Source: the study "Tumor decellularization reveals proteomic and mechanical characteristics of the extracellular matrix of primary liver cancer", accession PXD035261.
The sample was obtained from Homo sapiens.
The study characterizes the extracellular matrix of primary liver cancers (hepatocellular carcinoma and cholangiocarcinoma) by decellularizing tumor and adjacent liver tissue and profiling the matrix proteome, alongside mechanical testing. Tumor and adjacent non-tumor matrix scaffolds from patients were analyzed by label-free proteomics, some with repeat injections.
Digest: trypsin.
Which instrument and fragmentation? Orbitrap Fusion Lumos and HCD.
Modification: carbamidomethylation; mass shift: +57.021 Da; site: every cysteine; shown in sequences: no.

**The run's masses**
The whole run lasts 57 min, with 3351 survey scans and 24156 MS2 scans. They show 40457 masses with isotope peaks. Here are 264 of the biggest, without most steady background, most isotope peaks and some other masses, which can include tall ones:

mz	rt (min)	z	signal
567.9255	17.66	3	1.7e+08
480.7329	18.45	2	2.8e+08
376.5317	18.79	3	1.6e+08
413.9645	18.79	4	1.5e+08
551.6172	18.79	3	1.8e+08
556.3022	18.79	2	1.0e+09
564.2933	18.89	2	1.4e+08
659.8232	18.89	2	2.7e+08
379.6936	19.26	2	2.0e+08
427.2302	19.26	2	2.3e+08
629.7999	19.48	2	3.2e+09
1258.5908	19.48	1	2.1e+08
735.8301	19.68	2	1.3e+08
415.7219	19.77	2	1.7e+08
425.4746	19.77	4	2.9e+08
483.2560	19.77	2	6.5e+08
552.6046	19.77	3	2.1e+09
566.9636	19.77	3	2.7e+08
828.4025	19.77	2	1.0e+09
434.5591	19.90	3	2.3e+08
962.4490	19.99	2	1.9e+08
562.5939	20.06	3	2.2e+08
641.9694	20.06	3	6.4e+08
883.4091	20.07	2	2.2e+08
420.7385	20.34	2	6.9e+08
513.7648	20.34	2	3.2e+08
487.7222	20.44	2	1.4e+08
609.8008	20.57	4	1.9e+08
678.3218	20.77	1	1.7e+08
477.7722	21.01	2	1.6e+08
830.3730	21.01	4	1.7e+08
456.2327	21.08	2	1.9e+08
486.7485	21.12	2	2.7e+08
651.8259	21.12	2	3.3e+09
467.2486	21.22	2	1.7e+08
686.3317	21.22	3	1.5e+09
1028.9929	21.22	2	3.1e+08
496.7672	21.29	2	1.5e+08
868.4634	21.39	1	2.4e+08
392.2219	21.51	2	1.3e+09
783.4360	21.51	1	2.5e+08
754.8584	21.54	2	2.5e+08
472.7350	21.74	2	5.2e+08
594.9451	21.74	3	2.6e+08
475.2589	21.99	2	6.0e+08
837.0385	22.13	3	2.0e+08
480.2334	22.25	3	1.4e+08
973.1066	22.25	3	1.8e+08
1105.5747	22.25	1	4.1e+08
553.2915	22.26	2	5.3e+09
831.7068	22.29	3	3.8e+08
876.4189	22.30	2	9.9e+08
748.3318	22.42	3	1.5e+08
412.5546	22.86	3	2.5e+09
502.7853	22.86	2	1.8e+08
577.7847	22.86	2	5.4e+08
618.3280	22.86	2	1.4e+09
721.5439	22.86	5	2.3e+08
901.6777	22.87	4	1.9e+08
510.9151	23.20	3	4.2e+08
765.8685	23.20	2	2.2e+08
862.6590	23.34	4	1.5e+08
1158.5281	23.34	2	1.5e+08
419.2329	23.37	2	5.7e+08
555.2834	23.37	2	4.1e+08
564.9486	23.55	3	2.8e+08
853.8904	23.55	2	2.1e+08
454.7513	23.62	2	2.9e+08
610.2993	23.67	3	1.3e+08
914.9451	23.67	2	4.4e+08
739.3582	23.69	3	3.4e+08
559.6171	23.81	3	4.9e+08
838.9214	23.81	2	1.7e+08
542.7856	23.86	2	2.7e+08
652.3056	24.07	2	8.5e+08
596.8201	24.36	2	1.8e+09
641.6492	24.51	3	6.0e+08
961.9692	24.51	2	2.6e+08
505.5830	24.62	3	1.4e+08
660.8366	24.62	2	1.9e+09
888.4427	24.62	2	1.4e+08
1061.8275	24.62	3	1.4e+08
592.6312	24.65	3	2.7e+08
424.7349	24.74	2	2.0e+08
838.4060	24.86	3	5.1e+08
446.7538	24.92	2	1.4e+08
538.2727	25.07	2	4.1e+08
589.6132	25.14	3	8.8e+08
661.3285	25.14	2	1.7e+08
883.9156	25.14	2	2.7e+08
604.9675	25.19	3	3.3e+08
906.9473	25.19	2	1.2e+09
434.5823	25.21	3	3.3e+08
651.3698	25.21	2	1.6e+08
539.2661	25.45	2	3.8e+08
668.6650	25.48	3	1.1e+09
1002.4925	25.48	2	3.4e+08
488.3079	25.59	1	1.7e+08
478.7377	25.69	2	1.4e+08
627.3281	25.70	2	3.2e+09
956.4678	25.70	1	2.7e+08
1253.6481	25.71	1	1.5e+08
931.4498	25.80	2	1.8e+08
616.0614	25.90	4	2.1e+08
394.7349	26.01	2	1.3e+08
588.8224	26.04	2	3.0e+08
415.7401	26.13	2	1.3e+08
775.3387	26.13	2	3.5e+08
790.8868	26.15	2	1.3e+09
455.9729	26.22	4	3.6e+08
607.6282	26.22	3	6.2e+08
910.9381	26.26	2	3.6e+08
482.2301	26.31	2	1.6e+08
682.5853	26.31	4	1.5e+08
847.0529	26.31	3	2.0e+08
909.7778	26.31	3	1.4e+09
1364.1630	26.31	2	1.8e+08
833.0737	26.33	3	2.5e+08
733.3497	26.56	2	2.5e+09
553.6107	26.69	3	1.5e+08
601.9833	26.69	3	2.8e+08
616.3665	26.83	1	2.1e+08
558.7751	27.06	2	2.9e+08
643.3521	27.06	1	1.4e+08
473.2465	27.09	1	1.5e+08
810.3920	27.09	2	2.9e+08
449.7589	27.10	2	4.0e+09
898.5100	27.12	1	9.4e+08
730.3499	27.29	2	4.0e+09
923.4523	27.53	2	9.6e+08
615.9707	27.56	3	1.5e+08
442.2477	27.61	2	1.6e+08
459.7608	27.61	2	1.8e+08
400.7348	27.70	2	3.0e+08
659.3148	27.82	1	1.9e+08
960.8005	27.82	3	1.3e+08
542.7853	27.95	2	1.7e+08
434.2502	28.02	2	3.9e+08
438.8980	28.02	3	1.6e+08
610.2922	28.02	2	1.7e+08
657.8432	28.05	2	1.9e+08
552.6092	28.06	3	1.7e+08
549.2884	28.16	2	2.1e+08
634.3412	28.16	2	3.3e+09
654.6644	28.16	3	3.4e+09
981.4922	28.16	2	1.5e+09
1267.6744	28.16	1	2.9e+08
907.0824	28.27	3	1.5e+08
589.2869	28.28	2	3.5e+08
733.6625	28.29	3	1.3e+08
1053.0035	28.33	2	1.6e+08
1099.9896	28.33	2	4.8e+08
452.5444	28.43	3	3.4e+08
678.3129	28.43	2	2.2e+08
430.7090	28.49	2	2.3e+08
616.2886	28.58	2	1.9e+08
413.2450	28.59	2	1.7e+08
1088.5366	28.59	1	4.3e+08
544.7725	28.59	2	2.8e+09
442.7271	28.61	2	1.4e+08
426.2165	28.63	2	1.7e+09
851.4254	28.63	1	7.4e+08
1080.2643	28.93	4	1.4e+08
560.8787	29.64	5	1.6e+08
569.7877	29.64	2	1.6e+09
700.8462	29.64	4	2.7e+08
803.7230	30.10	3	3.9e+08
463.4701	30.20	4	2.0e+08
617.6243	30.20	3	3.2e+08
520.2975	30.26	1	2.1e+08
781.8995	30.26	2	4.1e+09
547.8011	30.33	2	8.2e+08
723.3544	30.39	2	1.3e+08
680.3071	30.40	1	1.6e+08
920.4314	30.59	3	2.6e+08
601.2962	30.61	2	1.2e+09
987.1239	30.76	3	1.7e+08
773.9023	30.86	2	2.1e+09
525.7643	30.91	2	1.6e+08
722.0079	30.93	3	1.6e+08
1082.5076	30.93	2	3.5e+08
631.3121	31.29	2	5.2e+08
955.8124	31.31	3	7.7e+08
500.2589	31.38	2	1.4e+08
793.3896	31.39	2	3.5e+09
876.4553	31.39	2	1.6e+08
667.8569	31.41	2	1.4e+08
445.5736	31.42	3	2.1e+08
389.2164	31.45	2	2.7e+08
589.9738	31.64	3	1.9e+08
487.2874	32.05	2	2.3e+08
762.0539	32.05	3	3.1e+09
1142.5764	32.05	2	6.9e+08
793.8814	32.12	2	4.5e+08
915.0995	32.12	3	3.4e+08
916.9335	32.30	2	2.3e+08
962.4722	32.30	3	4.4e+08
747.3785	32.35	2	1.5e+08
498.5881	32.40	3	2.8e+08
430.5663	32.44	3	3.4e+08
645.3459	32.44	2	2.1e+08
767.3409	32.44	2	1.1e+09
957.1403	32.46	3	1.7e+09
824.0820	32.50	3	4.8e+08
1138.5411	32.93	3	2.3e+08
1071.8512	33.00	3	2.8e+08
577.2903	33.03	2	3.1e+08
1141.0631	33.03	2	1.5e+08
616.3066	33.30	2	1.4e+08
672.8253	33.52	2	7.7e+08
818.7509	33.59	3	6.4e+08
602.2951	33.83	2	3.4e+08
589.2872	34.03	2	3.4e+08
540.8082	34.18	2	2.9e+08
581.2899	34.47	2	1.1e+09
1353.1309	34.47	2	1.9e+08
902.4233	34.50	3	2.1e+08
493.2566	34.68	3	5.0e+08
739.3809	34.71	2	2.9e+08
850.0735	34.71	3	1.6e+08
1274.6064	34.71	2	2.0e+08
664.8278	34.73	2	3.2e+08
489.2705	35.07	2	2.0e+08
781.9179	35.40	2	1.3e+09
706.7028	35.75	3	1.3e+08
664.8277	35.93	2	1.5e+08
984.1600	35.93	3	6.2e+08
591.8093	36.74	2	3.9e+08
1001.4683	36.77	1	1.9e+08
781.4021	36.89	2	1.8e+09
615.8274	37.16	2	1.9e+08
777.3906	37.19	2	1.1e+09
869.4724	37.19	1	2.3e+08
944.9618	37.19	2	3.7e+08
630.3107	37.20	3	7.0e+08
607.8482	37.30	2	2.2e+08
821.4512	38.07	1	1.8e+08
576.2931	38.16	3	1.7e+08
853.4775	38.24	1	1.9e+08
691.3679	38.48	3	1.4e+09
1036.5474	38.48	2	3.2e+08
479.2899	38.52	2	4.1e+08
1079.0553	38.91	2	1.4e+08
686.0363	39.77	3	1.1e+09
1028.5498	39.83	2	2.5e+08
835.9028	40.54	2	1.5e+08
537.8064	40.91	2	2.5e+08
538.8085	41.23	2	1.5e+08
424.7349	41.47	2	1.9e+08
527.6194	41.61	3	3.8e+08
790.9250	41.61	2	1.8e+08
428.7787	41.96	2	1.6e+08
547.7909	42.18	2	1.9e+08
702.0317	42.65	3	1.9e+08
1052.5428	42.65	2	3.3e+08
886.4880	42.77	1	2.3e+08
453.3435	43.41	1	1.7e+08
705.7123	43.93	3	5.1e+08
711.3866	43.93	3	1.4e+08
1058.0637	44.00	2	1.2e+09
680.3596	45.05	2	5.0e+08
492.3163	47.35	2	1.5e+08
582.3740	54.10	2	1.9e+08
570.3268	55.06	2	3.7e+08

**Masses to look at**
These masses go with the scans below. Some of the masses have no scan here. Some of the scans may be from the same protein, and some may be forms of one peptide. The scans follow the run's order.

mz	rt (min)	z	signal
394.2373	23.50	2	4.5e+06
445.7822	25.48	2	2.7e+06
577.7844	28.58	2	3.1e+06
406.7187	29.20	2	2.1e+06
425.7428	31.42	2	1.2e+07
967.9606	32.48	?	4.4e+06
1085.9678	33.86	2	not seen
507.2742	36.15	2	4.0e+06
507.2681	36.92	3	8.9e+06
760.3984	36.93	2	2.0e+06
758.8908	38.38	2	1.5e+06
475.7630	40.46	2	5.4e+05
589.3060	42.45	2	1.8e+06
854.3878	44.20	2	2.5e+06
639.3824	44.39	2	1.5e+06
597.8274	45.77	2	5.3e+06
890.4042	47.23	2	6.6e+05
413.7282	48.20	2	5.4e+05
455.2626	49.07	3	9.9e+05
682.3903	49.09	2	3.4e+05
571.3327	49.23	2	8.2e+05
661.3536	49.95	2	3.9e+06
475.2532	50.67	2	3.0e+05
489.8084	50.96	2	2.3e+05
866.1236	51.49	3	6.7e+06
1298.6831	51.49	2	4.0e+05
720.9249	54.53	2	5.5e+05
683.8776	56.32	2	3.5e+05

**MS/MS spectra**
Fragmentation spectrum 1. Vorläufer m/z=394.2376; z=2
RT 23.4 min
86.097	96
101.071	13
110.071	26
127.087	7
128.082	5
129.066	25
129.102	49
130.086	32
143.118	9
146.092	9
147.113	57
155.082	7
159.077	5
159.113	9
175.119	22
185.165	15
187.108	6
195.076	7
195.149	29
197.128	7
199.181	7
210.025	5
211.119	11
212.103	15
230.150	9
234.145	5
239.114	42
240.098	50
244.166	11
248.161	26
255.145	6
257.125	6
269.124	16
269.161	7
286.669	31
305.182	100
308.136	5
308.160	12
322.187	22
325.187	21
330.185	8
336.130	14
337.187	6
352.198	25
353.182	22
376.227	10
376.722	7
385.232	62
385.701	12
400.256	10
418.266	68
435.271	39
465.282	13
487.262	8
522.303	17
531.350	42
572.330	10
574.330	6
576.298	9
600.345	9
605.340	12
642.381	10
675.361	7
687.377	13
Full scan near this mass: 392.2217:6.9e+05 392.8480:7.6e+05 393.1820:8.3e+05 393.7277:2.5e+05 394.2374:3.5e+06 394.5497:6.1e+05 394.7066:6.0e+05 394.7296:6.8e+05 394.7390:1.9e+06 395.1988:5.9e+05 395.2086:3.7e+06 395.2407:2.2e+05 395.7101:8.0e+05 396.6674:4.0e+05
Proposed peptide: QQILGTK (99%)
Source protein: Periostin (POSTN, Q15063)
Assigned peaks: imm(L/I) (86.097), a1 (101.071), y1-H2O (129.102), y1-NH3 (130.086), y1 (147.113), internal GT (159.077), y2-H2O (230.150), b2-H2O (239.114), b2-NH3 (240.098), y2 (248.161), b2 (257.125), y3 (305.182), b3-H2O (352.198), b3-NH3 (353.182), prec-H2O++ (385.232), y4-H2O (400.256), y4 (418.266), b4-H2O (465.282), b5-H2O (522.303), y5 (531.350), y6-NH3 (642.381)

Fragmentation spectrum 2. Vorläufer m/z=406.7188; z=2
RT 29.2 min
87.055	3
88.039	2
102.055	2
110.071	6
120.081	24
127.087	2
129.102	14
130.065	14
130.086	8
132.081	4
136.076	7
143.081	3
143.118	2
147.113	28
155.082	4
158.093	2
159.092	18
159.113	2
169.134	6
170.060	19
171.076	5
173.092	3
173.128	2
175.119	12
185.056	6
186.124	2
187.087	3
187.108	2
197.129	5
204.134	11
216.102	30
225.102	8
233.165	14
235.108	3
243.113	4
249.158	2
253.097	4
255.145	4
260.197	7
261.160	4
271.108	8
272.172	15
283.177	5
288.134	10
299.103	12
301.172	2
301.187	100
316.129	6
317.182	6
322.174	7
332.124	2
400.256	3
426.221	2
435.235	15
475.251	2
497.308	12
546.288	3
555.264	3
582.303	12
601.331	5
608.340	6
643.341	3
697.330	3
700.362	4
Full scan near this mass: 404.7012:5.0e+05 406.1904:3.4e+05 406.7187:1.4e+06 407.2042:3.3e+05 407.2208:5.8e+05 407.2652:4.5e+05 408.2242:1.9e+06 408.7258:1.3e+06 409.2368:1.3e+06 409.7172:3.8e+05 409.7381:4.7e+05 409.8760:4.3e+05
Proposed peptide: WEPVPGK (99%)
Source protein: Collagen alpha-1(XII) chain (COL12A1, Q99715)
Assigned peaks: imm(E) (102.055), y1-H2O (129.102), y1-NH3 (130.086), y1 (147.113), imm(W) (159.092), y2-H2O (186.124), y2-NH3 (187.108), y2 (204.134), y5++ (249.158), y3-H2O (283.177), a2 (288.134), y3 (301.187), b2 (316.129), y4 (400.256), y5 (497.308), y6-H2O (608.340)

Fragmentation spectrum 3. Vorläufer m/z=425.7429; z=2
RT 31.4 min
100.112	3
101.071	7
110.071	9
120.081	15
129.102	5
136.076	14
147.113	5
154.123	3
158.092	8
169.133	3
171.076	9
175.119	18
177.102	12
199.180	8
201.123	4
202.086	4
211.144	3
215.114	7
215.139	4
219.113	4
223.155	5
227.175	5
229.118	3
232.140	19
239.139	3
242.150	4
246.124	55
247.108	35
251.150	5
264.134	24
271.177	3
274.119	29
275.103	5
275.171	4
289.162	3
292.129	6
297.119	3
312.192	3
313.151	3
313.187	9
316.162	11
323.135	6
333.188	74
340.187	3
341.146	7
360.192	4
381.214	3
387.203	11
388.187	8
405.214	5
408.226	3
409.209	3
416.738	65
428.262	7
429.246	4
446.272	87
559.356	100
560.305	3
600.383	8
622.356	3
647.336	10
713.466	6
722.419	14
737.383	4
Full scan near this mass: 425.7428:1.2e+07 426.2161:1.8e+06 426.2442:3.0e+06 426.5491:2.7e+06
Proposed peptide: QYLLTGR (99%)
Source protein: Metalloproteinase inhibitor 3 (TIMP3, P35625)
Assigned peaks: a1 (101.071), imm(Y) (136.076), y1-NH3 (158.092), y1 (175.119), internal LL-CO (199.180), y2-NH3 (215.114), internal LT (215.139), internal LL (227.175), y2 (232.140), a2 (264.134), y5-H2O++ (271.177), b2-H2O (274.119), b2-NH3 (275.103), b2 (292.129), y3-NH3 (316.162), y3 (333.188), b3-H2O (387.203), b3-NH3 (388.187), b3 (405.214), prec-H2O++ (416.738), y4-H2O (428.262), y4-NH3 (429.246), y4 (446.272), y5 (559.356), y6 (722.419)

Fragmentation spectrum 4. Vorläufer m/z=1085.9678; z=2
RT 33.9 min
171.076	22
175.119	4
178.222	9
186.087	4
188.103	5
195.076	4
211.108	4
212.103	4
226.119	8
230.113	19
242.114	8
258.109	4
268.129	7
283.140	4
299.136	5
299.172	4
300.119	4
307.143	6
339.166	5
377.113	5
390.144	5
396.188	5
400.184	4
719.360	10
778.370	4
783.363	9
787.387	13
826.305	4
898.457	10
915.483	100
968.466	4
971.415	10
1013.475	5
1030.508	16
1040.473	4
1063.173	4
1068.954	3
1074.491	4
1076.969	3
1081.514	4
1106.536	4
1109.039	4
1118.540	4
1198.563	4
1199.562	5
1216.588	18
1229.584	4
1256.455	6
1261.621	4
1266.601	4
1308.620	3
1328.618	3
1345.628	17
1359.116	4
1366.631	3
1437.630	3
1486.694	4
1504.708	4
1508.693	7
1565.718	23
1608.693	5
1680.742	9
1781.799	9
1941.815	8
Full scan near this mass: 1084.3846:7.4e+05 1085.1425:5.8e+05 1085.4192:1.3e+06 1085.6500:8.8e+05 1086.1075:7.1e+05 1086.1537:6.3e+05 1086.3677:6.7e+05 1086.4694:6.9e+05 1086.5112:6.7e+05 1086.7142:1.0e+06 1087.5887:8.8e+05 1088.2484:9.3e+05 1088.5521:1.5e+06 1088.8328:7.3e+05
Proposed peptide: TQCTDGYEWDPVRQQCK (99%)
Source protein: EGF-containing fibulin-like extracellular matrix protein 1 (EFEMP1, Q12805)
Assigned peaks: b2-H2O (212.103), b2 (230.113), y2 (307.143), internal CTD (377.113), b3 (390.144), y5 (719.360), y12++ (783.363), b7 (826.305), y7-NH3 (898.457), y7 (915.483), y15++ (971.415), y8-NH3 (1013.475), y8 (1030.508), prec-H2O++ (1076.969), y9-NH3 (1199.562), y9 (1216.588), b10 (1256.455), y10 (1345.628), y11 (1508.693), y12 (1565.718), y13 (1680.742), y14 (1781.799), y15 (1941.815)

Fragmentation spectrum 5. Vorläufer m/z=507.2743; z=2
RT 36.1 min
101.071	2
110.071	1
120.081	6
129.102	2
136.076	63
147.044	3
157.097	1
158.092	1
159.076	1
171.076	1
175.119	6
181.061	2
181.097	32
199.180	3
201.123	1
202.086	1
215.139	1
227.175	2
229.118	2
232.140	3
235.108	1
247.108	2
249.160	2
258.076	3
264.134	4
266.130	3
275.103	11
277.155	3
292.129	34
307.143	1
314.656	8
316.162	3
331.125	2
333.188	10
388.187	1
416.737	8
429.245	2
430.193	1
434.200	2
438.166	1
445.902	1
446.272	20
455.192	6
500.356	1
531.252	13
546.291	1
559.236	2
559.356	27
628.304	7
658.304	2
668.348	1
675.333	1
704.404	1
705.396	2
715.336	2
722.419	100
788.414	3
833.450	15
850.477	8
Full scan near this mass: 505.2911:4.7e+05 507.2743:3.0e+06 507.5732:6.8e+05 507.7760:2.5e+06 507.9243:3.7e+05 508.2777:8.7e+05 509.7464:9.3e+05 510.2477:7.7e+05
Against scan 3, this peptide measures about 163.06 Da heavier. Shared peaks include scan 3's y1, y2, y3, y4, y5 and y6. Shifted by that mass: that scan's b2 to 455.192 (b3 here).
Proposed peptide: YQYLLTGR (99%)
Source protein: Metalloproteinase inhibitor 3 (TIMP3, P35625)
Assigned peaks: imm(Q) (101.071), imm(Y) (136.076), y1-NH3 (158.092), internal TG (159.076), y1 (175.119), internal LL-CO (199.180), internal LT (215.139), internal LL (227.175), y2 (232.140), internal YL-CO (249.160), a2 (264.134), b2-NH3 (275.103), internal YL (277.155), b2 (292.129), y3-NH3 (316.162), y3 (333.188), y7-H2O++ (416.737), y4-NH3 (429.245), b3-NH3 (438.166), y4 (446.272), b3 (455.192), y5 (559.356), y6-H2O (704.404), y6-NH3 (705.396), y6 (722.419), y7-NH3 (833.450), y7 (850.477)

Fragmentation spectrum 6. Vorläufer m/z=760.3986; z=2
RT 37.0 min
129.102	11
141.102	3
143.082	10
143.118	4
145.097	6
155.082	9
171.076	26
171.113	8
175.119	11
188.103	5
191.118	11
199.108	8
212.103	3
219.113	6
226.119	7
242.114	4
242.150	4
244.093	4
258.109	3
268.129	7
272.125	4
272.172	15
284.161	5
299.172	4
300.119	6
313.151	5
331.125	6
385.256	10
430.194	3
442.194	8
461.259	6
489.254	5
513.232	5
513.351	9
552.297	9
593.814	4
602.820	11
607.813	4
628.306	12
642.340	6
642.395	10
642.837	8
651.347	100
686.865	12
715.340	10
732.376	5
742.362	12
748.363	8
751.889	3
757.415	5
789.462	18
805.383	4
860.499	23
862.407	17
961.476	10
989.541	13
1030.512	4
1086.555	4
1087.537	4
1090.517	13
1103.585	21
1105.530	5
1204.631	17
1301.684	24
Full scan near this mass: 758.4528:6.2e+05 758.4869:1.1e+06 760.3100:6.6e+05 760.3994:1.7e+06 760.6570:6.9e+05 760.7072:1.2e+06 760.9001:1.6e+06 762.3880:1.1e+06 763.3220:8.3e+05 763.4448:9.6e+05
Proposed peptide: FAPTNEAFEKLPR (99%)
Source protein: Periostin (POSTN, Q15063)
Assigned peaks: internal PT-CO (171.113), y1 (175.119), a2 (191.118), internal PT (199.108), b2 (219.113), internal NE (244.093), y2 (272.172), internal PTN (313.151), y3 (385.256), internal PTNE (442.194), internal PTNEA (513.232), y4 (513.351), y9++ (552.297), y10-H2O++ (593.814), y10++ (602.820), y11-H2O++ (642.340), y5 (642.395), y11-NH3++ (642.837), y11++ (651.347), y12++ (686.865), prec-NH3++ (751.889), y6 (789.462), y7 (860.499), y8 (989.541), y9-NH3 (1086.555), y9 (1103.585), y10 (1204.631), y11 (1301.684)

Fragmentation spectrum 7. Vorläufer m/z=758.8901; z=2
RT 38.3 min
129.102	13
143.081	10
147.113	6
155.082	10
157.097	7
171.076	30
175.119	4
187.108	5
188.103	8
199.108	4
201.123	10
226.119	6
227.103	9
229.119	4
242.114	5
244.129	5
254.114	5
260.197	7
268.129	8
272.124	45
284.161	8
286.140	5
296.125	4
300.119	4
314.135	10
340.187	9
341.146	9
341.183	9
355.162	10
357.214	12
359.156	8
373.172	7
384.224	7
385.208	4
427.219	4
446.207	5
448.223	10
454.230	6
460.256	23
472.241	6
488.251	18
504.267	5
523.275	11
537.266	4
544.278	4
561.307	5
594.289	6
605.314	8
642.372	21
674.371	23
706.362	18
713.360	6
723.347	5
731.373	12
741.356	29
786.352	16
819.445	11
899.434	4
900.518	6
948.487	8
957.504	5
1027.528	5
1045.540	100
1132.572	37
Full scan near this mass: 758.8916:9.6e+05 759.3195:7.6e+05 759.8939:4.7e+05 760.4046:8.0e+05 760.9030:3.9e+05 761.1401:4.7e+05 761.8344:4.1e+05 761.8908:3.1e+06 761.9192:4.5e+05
Proposed peptide: VGDLSPEITTEDIK (99%)
Source protein: Cytotoxic granule associated RNA binding protein TIA1 (TIA1, P31483) (or a close relative)
Assigned peaks: a2 (129.102), y1 (147.113), b2 (157.097), internal PE-CO (199.108), internal LS (201.123), internal PE (227.103), internal DL (229.119), a3 (244.129), b3-H2O (254.114), y2 (260.197), b3 (272.124), internal GDL (286.140), internal SPE-H2O (296.125), internal SPE (314.135), internal PEI (340.187), y3-H2O (357.214), internal GDLS (373.172), b4 (385.208), internal LSPE (427.219), b5-H2O (454.230), b5 (472.241), y4 (504.267), y9++ (523.275), y5 (605.314), y6 (706.362), y7 (819.445), y8 (948.487), y9-H2O (1027.528), y9 (1045.540), y10 (1132.572)

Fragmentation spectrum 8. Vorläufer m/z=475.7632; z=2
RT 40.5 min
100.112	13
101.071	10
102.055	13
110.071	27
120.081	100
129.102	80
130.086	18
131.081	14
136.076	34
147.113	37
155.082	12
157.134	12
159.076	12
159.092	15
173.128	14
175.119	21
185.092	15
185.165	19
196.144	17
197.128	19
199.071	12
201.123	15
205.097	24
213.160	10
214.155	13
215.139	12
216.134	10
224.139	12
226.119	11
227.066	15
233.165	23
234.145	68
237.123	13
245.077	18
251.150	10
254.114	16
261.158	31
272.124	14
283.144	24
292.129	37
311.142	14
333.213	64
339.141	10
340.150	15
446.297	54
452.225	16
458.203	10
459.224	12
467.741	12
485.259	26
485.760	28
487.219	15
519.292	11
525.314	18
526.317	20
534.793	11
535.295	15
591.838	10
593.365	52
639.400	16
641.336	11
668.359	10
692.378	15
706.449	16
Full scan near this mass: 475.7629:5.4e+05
Proposed peptide: EDLFIVSK (99%)
Source protein: Aldo-keto reductase family 1 member B10 (AKR1B10, O60218) (or a close relative)
Assigned peaks: a1 (102.055), imm(F) (120.081), y1-H2O (129.102), y1-NH3 (130.086), y1 (147.113), y4-NH3++ (215.139), y2-H2O (216.134), b2-H2O (227.066), y2 (234.145), b2 (245.077), y3 (333.213), b3-H2O (340.150), y4 (446.297), b4-H2O (487.219), y5 (593.365), y6 (706.449)

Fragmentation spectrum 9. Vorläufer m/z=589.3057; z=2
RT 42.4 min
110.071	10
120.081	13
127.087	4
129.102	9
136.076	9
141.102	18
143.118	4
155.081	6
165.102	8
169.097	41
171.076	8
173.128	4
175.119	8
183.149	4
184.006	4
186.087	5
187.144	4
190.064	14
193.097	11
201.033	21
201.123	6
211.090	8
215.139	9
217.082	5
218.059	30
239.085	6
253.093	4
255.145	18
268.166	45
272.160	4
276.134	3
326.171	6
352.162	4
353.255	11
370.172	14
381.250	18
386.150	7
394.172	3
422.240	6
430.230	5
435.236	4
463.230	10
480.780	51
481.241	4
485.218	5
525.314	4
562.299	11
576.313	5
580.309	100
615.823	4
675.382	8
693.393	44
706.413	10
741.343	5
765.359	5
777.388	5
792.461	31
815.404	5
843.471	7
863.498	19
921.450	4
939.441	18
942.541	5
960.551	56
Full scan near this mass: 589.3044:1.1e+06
Proposed peptide: GCPAVLPIDHV (99%)
Source protein: Periostin (POSTN, Q15063)
Assigned peaks: imm(H) (110.071), internal PA-CO (141.102), internal PA (169.097), a2 (190.064), b2 (218.059), internal DH (253.093), y2 (255.145), internal PAV (268.166), internal PID (326.171), y3-H2O (352.162), y3 (370.172), internal PAVL (381.250), b4 (386.150), internal PIDH (463.230), y9++ (480.780), b5 (485.218), y5-H2O (562.299), y5 (580.309), y6-H2O (675.382), y6 (693.393), y7 (792.461), y8 (863.498), y9-H2O (942.541), y9 (960.551)

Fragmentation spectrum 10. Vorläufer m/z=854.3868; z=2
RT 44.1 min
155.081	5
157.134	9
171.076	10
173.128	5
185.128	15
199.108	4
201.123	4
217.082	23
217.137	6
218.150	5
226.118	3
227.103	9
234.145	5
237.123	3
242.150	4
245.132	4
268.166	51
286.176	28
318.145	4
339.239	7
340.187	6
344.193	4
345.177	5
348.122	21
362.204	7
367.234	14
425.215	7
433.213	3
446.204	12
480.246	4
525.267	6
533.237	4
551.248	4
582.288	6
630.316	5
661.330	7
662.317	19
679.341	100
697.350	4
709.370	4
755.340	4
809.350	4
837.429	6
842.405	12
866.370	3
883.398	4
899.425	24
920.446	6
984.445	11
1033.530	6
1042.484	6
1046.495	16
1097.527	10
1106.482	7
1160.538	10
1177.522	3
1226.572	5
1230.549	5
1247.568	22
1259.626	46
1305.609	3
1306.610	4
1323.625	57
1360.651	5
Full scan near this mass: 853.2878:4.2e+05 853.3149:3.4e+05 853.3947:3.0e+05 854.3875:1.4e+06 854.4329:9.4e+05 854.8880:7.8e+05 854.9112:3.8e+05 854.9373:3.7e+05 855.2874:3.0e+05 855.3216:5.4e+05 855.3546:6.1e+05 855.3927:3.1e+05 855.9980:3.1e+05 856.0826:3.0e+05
Proposed peptide: TDMLSNFGYPGYQSK (99%)
Source protein: Metalloproteinase inhibitor 3 (TIMP3, P35625)
Assigned peaks: internal PG (155.081), internal LS-CO (173.128), internal LS (201.123), b2 (217.082), internal ML-CO (217.137), y2 (234.145), internal ML (245.132), internal GYP (318.145), y3-H2O (344.193), y3-NH3 (345.177), b3 (348.122), y3 (362.204), internal MLSN (446.204), y4 (525.267), internal PGYQS (533.237), y5 (582.288), y6-H2O (661.330), y6-NH3 (662.317), y6 (679.341), b7 (809.350), y7 (842.405), b8 (866.370), y8 (899.425), y9 (1046.495), y10 (1160.538), y11-NH3 (1230.549), y11 (1247.568), y12 (1360.651)

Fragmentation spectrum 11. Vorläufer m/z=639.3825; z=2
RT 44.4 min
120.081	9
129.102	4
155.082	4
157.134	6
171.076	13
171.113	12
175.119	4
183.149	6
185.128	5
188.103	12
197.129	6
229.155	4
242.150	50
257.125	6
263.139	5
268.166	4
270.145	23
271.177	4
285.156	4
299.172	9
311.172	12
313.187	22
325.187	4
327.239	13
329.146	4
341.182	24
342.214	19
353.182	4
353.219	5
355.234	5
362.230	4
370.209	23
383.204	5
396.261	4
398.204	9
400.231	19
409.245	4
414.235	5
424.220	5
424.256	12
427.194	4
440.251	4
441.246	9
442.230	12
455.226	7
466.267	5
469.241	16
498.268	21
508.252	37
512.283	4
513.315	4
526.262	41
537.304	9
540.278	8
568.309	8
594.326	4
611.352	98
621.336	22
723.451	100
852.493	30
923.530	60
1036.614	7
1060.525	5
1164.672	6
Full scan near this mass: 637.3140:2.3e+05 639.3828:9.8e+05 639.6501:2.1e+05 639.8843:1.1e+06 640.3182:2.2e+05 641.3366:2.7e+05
Proposed peptide: IGAIAEPLLPGAR (99%)
Source protein: Eosinophil peroxidase (EPX, P11678)
Assigned peaks: b2 (171.113), y1 (175.119), b3 (242.150), internal LPG (268.166), internal GAIA (313.187), a4 (327.239), b4 (355.234), y7++ (362.230), y4-NH3 (383.204), y4 (400.231), y5 (513.315), b6-H2O (537.304), y7 (723.451), y8 (852.493), y9 (923.530), y10 (1036.614), y12 (1164.672)

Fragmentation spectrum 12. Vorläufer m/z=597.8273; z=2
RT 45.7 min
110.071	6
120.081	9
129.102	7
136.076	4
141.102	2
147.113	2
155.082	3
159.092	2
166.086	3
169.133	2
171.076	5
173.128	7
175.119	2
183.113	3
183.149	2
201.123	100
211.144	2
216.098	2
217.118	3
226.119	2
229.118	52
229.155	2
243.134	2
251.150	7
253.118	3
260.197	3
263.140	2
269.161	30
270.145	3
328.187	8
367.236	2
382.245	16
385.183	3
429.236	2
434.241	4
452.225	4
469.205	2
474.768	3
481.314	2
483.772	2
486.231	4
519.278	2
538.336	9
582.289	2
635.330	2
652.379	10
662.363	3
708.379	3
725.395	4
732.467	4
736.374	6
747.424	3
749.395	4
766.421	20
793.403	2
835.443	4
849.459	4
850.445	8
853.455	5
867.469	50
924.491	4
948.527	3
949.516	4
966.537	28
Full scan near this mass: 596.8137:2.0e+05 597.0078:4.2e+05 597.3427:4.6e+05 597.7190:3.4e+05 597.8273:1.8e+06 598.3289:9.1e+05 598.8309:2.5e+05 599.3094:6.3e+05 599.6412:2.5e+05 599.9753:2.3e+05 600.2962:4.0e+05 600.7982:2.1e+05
Proposed peptide: DIVTNNGVIHL (99%)
Source protein: Periostin (POSTN, Q15063)
Assigned peaks: imm(H) (110.071), a2 (201.123), internal TN (216.098), b2 (229.118), y2-H2O (251.150), y2 (269.161), b3 (328.187), y3 (382.245), internal NNGV (385.183), b4 (429.236), y8++ (434.241), y9-H2O++ (474.768), y4 (481.314), y9++ (483.772), y5 (538.336), y6 (652.379), y7-NH3 (749.395), y7 (766.421), y8-H2O (849.459), y8-NH3 (850.445), y8 (867.469), y9-H2O (948.527), y9-NH3 (949.516), y9 (966.537)

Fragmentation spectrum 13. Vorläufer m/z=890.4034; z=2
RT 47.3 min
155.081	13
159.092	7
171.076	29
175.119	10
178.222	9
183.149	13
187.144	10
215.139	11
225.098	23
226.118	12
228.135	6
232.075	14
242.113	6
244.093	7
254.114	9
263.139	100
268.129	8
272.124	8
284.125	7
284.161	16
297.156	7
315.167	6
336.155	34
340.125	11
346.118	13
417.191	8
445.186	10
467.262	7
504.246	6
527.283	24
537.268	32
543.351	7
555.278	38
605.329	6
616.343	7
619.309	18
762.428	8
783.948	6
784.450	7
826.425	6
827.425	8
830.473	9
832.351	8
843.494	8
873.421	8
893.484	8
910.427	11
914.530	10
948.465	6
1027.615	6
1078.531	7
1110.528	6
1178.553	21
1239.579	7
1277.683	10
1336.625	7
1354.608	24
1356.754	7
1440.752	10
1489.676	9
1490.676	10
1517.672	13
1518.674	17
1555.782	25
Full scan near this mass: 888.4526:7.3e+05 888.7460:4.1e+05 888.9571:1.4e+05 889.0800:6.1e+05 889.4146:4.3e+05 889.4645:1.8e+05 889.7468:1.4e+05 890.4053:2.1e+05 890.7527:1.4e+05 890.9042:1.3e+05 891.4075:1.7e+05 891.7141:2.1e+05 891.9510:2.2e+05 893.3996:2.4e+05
Proposed peptide: ACNVLQSSHLEDYPF (99%)
Source protein: Aldo-keto reductase family 1 member B10 (AKR1B10, O60218)
Assigned peaks: b2 (232.075), y2 (263.139), b3 (346.118), a4 (417.191), b4 (445.186), b10 (1110.528), b11 (1239.579), b12 (1354.608), a13 (1489.676), a13 13C (1490.676), b13 (1517.672), b13 13C (1518.674)

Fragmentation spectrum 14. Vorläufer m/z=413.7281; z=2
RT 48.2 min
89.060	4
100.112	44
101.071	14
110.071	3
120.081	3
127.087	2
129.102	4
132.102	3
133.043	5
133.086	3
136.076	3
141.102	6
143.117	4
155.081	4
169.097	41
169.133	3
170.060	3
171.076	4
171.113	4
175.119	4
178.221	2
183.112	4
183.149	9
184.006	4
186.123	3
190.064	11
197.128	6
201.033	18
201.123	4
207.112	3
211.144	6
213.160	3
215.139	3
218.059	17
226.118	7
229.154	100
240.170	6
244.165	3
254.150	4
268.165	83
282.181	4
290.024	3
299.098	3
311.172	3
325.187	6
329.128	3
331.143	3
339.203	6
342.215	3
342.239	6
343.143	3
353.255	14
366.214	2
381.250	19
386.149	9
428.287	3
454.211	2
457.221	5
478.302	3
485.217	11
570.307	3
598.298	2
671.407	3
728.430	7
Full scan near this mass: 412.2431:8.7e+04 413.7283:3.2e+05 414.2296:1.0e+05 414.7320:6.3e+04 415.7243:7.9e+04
Relative to scan 9, the neutral mass is about 351.16 Da lighter. Recurring here: that scan's b2, b4 and b5. Shifted by that mass: scan 9's y5 to 229.154 (y2 here), y6 to 342.239 (y3 here).
Proposed peptide: GCPAVLPI (98%)
Source protein: Periostin (POSTN, Q15063)
Assigned peaks: y1 (132.102), imm(C(cam)) (133.043), a2 (190.064), y2-H2O (211.144), b2 (218.059), y2 (229.154), internal PAV (268.165), internal CPA (329.128), y3 (342.239), internal PAVL (381.250), b4 (386.149), a5 (457.221), internal PAVLP (478.302), b5 (485.217), a6 (570.307), b6 (598.298)

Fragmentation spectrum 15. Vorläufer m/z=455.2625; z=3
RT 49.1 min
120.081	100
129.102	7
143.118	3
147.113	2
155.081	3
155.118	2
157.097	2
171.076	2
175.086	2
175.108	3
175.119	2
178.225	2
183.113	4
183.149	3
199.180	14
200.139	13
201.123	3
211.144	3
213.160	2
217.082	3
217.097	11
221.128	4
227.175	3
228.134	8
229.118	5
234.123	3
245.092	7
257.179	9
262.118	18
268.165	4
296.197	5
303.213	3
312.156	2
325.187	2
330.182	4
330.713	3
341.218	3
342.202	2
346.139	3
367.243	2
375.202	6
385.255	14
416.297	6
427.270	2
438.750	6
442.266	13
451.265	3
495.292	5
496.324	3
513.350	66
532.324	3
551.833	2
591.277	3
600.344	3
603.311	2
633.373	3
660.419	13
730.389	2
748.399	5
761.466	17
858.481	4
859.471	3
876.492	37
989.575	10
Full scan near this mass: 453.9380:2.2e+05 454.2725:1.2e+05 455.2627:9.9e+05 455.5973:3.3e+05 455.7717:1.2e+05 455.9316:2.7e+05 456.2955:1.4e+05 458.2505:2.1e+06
Proposed peptide: FNLIDTFPLRK (99%)
Source protein: Sushi repeat-containing protein SRPX (SRPX, P78539)
Assigned peaks: imm(F) (120.081), y1-H2O (129.102), y1 (147.113), internal PL-CO (183.149), internal LI-CO (199.180), y3-NH3++ (200.139), internal ID-CO (201.123), internal PL (211.144), internal DT (217.082), internal LI (227.175), internal NL (228.134), internal ID (229.118), a2 (234.123), b2-NH3 (245.092), y4++ (257.179), b2 (262.118), y2 (303.213), y5++ (330.713), internal NLI (341.218), internal LID (342.202), internal PLR (367.243), b3 (375.202), y3 (416.297), y7++ (438.750), y8++ (495.292), y4-NH3 (496.324), y4 (513.350), y9++ (551.833), b5 (603.311), y5 (660.419), y6 (761.466), y7-H2O (858.481), y7-NH3 (859.471), y7 (876.492), y8 (989.575)

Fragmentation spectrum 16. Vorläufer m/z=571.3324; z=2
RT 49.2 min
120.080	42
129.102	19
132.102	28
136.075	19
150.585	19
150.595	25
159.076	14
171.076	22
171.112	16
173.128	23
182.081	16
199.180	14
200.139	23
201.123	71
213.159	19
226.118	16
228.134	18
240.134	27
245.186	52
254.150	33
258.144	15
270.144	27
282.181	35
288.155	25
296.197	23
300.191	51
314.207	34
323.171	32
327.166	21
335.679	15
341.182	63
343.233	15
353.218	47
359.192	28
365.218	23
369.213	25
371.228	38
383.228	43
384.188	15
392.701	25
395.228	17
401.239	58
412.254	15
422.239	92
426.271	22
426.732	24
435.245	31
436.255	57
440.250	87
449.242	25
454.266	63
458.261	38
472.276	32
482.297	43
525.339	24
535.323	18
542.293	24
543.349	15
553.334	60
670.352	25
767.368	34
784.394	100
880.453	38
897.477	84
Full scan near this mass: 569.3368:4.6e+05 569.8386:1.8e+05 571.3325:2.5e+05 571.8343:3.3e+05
Proposed peptide: DKNALQNIIL (98%)
Source protein: Periostin (POSTN, Q15063)
Assigned peaks: y1 (132.102), b2-H2O (226.118), y2 (245.186), b6-NH3++ (327.166), b6++ (335.679), b7-NH3++ (384.188), b7++ (392.701), b8++ (449.242), b5 (542.293), b6 (670.352), b7-NH3 (767.368), b7 (784.394), b8-NH3 (880.453), b8 (897.477)

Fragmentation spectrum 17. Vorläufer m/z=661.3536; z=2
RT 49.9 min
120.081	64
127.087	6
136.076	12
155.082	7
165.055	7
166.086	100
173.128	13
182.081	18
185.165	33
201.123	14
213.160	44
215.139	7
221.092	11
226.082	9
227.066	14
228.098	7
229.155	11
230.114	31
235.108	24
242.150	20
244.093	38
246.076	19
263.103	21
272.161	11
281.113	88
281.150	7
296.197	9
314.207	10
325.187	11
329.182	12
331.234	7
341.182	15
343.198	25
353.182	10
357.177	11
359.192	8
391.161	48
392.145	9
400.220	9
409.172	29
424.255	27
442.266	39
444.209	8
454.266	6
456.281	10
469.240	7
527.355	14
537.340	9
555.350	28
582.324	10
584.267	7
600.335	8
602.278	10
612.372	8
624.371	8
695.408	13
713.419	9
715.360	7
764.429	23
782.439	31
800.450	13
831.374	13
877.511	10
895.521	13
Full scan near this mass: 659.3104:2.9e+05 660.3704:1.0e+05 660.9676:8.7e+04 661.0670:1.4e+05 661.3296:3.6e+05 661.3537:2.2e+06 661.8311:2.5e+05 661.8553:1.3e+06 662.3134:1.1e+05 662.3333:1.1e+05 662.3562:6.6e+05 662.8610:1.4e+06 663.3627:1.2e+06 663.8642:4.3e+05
Proposed peptide: VLTQIGTSIQDF (99%)
Source protein: Periostin (POSTN, Q15063)
Assigned peaks: imm(F) (120.081), y1 (166.086), internal SI-CO (173.128), a2 (185.165), internal SI (201.123), b2 (213.160), internal LT (215.139), internal TQ (230.114), internal QI (242.150), internal QD (244.093), y2-H2O (263.103), internal IGT (272.161), y2 (281.113), b3-H2O (296.197), b3 (314.207), internal LTQ-H2O (325.187), internal SIQ (329.182), internal LTQ (343.198), internal IQD (357.177), internal IGTS (359.192), y3-H2O (391.161), y3-NH3 (392.145), internal TQIG (400.220), y3 (409.172), b4-H2O (424.255), b4 (442.266), internal SIQD (444.209), internal LTQI (456.281), a5 (527.355), b5-H2O (537.340), b5 (555.350), b6 (612.372), b7-H2O (695.408), b7 (713.419), b8-H2O (782.439), b8 (800.450), b9-H2O (895.521)

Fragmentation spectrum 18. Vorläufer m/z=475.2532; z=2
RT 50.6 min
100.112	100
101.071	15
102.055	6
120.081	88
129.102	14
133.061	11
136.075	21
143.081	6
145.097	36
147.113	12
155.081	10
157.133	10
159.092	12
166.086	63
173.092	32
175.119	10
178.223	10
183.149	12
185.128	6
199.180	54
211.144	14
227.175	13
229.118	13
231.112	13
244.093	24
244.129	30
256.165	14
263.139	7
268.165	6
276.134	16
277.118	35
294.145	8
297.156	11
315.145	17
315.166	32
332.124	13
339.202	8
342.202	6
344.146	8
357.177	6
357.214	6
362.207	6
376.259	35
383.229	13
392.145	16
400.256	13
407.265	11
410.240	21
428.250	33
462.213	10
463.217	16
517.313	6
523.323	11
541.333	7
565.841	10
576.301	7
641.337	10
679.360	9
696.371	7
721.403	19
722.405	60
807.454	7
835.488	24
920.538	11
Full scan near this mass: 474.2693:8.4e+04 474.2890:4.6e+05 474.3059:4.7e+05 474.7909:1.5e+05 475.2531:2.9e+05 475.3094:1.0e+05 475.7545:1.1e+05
Proposed peptide: TAAALLDQF (99%)
Source protein: Sushi repeat-containing protein SRPX (SRPX, P78539)
Assigned peaks: imm(Q) (101.071), imm(F) (120.081), a2 (145.097), b2-H2O (155.081), y1 (166.086), b2 (173.092), b3 (244.129), internal AAL (256.165), y2-H2O (276.134), y2-NH3 (277.118), y2 (294.145), b4-H2O (297.156), b4 (315.166), internal LLD (342.202), internal LDQ (357.177), y3-NH3 (392.145), a5 (400.256), b5-H2O (410.240), b5 (428.250), b6-H2O (523.323), b6 (541.333)

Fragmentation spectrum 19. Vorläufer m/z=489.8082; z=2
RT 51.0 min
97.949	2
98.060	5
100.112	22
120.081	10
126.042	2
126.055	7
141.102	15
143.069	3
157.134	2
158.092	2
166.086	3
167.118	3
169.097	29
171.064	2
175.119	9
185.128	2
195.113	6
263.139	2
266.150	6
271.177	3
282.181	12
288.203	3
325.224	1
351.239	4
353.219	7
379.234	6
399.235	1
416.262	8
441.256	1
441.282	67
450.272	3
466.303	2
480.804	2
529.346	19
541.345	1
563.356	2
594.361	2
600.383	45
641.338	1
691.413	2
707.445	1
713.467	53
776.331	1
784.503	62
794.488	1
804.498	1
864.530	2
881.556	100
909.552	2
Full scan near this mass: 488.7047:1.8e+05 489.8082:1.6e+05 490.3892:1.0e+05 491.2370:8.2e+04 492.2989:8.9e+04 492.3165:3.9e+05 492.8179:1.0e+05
Proposed peptide: PPALALQLR (99%)
Source protein: Sushi repeat-containing protein SRPX (SRPX, P78539)
Assigned peaks: internal PA-CO (141.102), internal AL-CO (157.134), y1-NH3 (158.092), a2 (167.118), internal PA (169.097), y1 (175.119), internal AL (185.128), b2 (195.113), b3 (266.150), y2-NH3 (271.177), internal PAL (282.181), y2 (288.203), a4 (351.239), internal PALA (353.219), b4 (379.234), y3-NH3 (399.235), y3 (416.262), y8++ (441.282), b5 (450.272), internal PALAL (466.303), prec-H2O++ (480.804), y4 (529.346), b6 (563.356), internal PALALQ (594.361), y5 (600.383), b7 (691.413), y6 (713.467), y7 (784.503), b8 (804.498), y8-NH3 (864.530), y8 (881.556)

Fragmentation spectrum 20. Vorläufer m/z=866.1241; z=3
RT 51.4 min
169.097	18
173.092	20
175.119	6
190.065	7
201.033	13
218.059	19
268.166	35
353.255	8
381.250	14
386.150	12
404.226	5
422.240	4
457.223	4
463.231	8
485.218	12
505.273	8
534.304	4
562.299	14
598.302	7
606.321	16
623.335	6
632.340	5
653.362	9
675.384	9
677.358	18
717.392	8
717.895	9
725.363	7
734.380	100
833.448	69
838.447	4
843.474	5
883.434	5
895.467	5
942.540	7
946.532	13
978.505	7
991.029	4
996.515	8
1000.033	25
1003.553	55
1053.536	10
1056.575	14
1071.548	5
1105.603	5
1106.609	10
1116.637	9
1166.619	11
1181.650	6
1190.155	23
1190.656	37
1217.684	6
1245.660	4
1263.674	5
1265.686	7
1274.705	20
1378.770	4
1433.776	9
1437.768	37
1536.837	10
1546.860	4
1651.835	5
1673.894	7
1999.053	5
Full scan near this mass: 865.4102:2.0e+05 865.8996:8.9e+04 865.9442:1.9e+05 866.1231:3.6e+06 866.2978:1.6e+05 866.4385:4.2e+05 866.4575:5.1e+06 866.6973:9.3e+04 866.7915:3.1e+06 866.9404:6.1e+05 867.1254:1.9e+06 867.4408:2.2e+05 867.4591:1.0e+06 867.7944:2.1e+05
Relative to scan 9, the neutral mass is about 1418.75 Da heavier. The peaks in common include that scan's b2, b4 and b5. Shifted by that mass, divided by the ion's charge: scan 9's y2 to 1673.894 (y16 here), y5 to 1999.053 (y19 here), y9++ to 1190.155 (y23++ here).
Proposed peptide: GCPAVLPIDHVYGTLGIVGATTTQR (99%)
Source protein: Periostin (POSTN, Q15063)
Assigned peaks: internal PA (169.097), internal AT (173.092), y1 (175.119), a2 (190.065), b2 (218.059), internal PAV (268.166), internal PAVL (381.250), b4 (386.150), y3 (404.226), a5 (457.223), internal PIDH (463.231), b5 (485.218), y4 (505.273), internal PIDHV (562.299), b6 (598.302), y5 (606.321), y6 (677.358), internal PIDHVY (725.363), y7 (734.380), y8 (833.448), y9 (946.532), y19-H2O++ (991.029), y19++ (1000.033), y10 (1003.553), y20++ (1056.575), y11 (1116.637), y23-NH3++ (1181.650), y23++ (1190.155), y23++ 13C (1190.656), y12 (1217.684), y13 (1274.705), y14 (1437.768), y15 (1536.837), y16 (1673.894), y19 (1999.053)

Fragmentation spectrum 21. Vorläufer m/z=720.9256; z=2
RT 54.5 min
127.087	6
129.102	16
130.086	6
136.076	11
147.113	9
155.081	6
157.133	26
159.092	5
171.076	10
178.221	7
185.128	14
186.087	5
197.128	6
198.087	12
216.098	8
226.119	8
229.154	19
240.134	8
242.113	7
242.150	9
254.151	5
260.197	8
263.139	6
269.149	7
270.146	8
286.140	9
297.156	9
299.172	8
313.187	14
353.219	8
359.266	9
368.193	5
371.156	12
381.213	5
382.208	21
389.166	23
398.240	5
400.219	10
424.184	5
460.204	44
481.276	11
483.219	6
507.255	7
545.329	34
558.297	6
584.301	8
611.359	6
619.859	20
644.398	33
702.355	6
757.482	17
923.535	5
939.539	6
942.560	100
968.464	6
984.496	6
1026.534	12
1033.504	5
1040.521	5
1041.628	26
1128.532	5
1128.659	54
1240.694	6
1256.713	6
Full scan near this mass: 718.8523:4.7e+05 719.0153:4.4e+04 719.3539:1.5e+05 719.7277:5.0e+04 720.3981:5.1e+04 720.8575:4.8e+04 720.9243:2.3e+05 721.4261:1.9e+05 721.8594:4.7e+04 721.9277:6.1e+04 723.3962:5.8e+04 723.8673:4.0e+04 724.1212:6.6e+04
Proposed peptide: ALQSVGQIVGEVLK (99%)
Source protein: 26S proteasome regulatory subunit 10B (PSMC6, P62333)
Assigned peaks: y1-H2O (129.102), y1-NH3 (130.086), y1 (147.113), a2 (157.133), b2 (185.128), internal GQ (186.087), internal QS-H2O (198.087), internal QS (216.098), internal LQ (242.150), y2 (260.197), internal VGE (286.140), internal GQI (299.172), b3 (313.187), y3 (359.266), b4-H2O (382.208), internal VGQI (398.240), b4 (400.219), b5-H2O (481.276), y5 (545.329), y12-H2O++ (619.859), y6 (644.398), y7 (757.482), y9 (942.560), y10 (1041.628), y11 (1128.659), y12 (1256.713)

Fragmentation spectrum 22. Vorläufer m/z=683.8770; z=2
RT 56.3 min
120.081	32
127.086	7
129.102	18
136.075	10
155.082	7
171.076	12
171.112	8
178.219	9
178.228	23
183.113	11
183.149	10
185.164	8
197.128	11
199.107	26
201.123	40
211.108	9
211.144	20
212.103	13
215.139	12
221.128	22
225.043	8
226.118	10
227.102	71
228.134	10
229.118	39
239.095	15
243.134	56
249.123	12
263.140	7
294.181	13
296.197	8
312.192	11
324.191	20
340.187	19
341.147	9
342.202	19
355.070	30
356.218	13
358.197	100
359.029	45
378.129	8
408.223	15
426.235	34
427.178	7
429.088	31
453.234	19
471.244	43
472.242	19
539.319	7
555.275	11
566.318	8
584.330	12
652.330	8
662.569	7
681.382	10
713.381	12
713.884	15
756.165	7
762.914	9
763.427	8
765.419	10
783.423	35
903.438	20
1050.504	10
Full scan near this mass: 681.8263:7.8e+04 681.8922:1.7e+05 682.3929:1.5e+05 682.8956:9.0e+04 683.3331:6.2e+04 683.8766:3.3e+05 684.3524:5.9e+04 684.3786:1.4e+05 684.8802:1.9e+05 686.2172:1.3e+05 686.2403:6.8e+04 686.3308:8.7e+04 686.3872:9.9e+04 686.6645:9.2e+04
Proposed peptide: EVIELPLTNPEL (99%)
Source protein: 26S proteasome regulatory subunit 10B (PSMC6, P62333)
Assigned peaks: a2 (201.123), b2-H2O (211.108), b2 (229.118), y2-H2O (243.134), internal PLT-H2O (294.181), internal PLT (312.192), b3-H2O (324.191), y3-H2O (340.187), internal NPE (341.147), b3 (342.202), internal IEL (356.218), y3 (358.197), internal PLTN (426.235), b4-H2O (453.234), b4 (471.244), y4 (472.242), y5-H2O (555.275), b5-H2O (566.318), b5 (584.330), internal PLTNPE (652.330), b6 (681.382), y7-H2O (765.419), y7 (783.423)

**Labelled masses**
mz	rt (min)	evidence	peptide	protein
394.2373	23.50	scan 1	QQILGTK	POSTN
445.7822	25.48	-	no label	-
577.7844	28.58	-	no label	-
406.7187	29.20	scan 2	WEPVPGK	COL12A1
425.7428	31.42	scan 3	QYLLTGR	TIMP3
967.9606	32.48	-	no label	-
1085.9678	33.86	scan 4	TQCTDGYEWDPVRQQCK	EFEMP1
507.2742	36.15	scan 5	YQYLLTGR	TIMP3
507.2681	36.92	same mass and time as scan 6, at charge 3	FAPTNEAFEKLPR	POSTN
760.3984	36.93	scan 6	FAPTNEAFEKLPR	POSTN
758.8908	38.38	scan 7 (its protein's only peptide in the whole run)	VGDLSPEITTEDIK	TIA1 (or a close relative) (rests on one peptide)
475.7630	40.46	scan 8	EDLFIVSK	AKR1B10 (or a close relative)
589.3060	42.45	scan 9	GCPAVLPIDHV	POSTN
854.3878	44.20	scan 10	TDMLSNFGYPGYQSK	TIMP3
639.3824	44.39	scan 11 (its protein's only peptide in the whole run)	IGAIAEPLLPGAR	EPX (rests on one peptide)
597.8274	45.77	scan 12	DIVTNNGVIHL	POSTN
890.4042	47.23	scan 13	ACNVLQSSHLEDYPF	AKR1B10
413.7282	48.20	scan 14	GCPAVLPI	POSTN
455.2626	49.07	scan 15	FNLIDTFPLRK	SRPX
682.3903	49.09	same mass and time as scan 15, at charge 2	FNLIDTFPLRK	SRPX
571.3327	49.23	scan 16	DKNALQNIIL	POSTN
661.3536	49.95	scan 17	VLTQIGTSIQDF	POSTN
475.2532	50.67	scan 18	TAAALLDQF	SRPX
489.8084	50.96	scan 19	PPALALQLR	SRPX
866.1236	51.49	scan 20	GCPAVLPIDHVYGTLGIVGATTTQR	POSTN
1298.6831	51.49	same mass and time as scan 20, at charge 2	GCPAVLPIDHVYGTLGIVGATTTQR	POSTN
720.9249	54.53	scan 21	ALQSVGQIVGEVLK	PSMC6
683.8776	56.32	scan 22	EVIELPLTNPEL	PSMC6

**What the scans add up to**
- Scans 1, 6, 9, 12, 14, 16, 17 and 20: 8 peptides of Periostin (POSTN, Q15063). These scans cover residues 47-53, 91-115, 229-240, 272-284, 350-360 and 555-564 of its 836 residues.
- Scans 3, 5 and 10: 3 peptides of Metalloproteinase inhibitor 3 (TIMP3, P35625). These scans cover residues 100-107 and 166-180 of its 211 residues.
- Scans 8 and 13: 2 peptides of Aldo-keto reductase family 1 member B10 (AKR1B10, O60218). These scans cover residues 71-78 and 298-312 of its 316 residues. 1 of the peptides could also come from a close relative.
- Scans 15, 18 and 19: 3 peptides of Sushi repeat-containing protein SRPX (SRPX, P78539). These scans cover residues 328-336, 396-404 and 439-449 of its 464 residues.
- Scans 21 and 22: 2 peptides of 26S proteasome regulatory subunit 10B (PSMC6, P62333). These scans cover residues 49-62 and 147-158 of its 389 residues.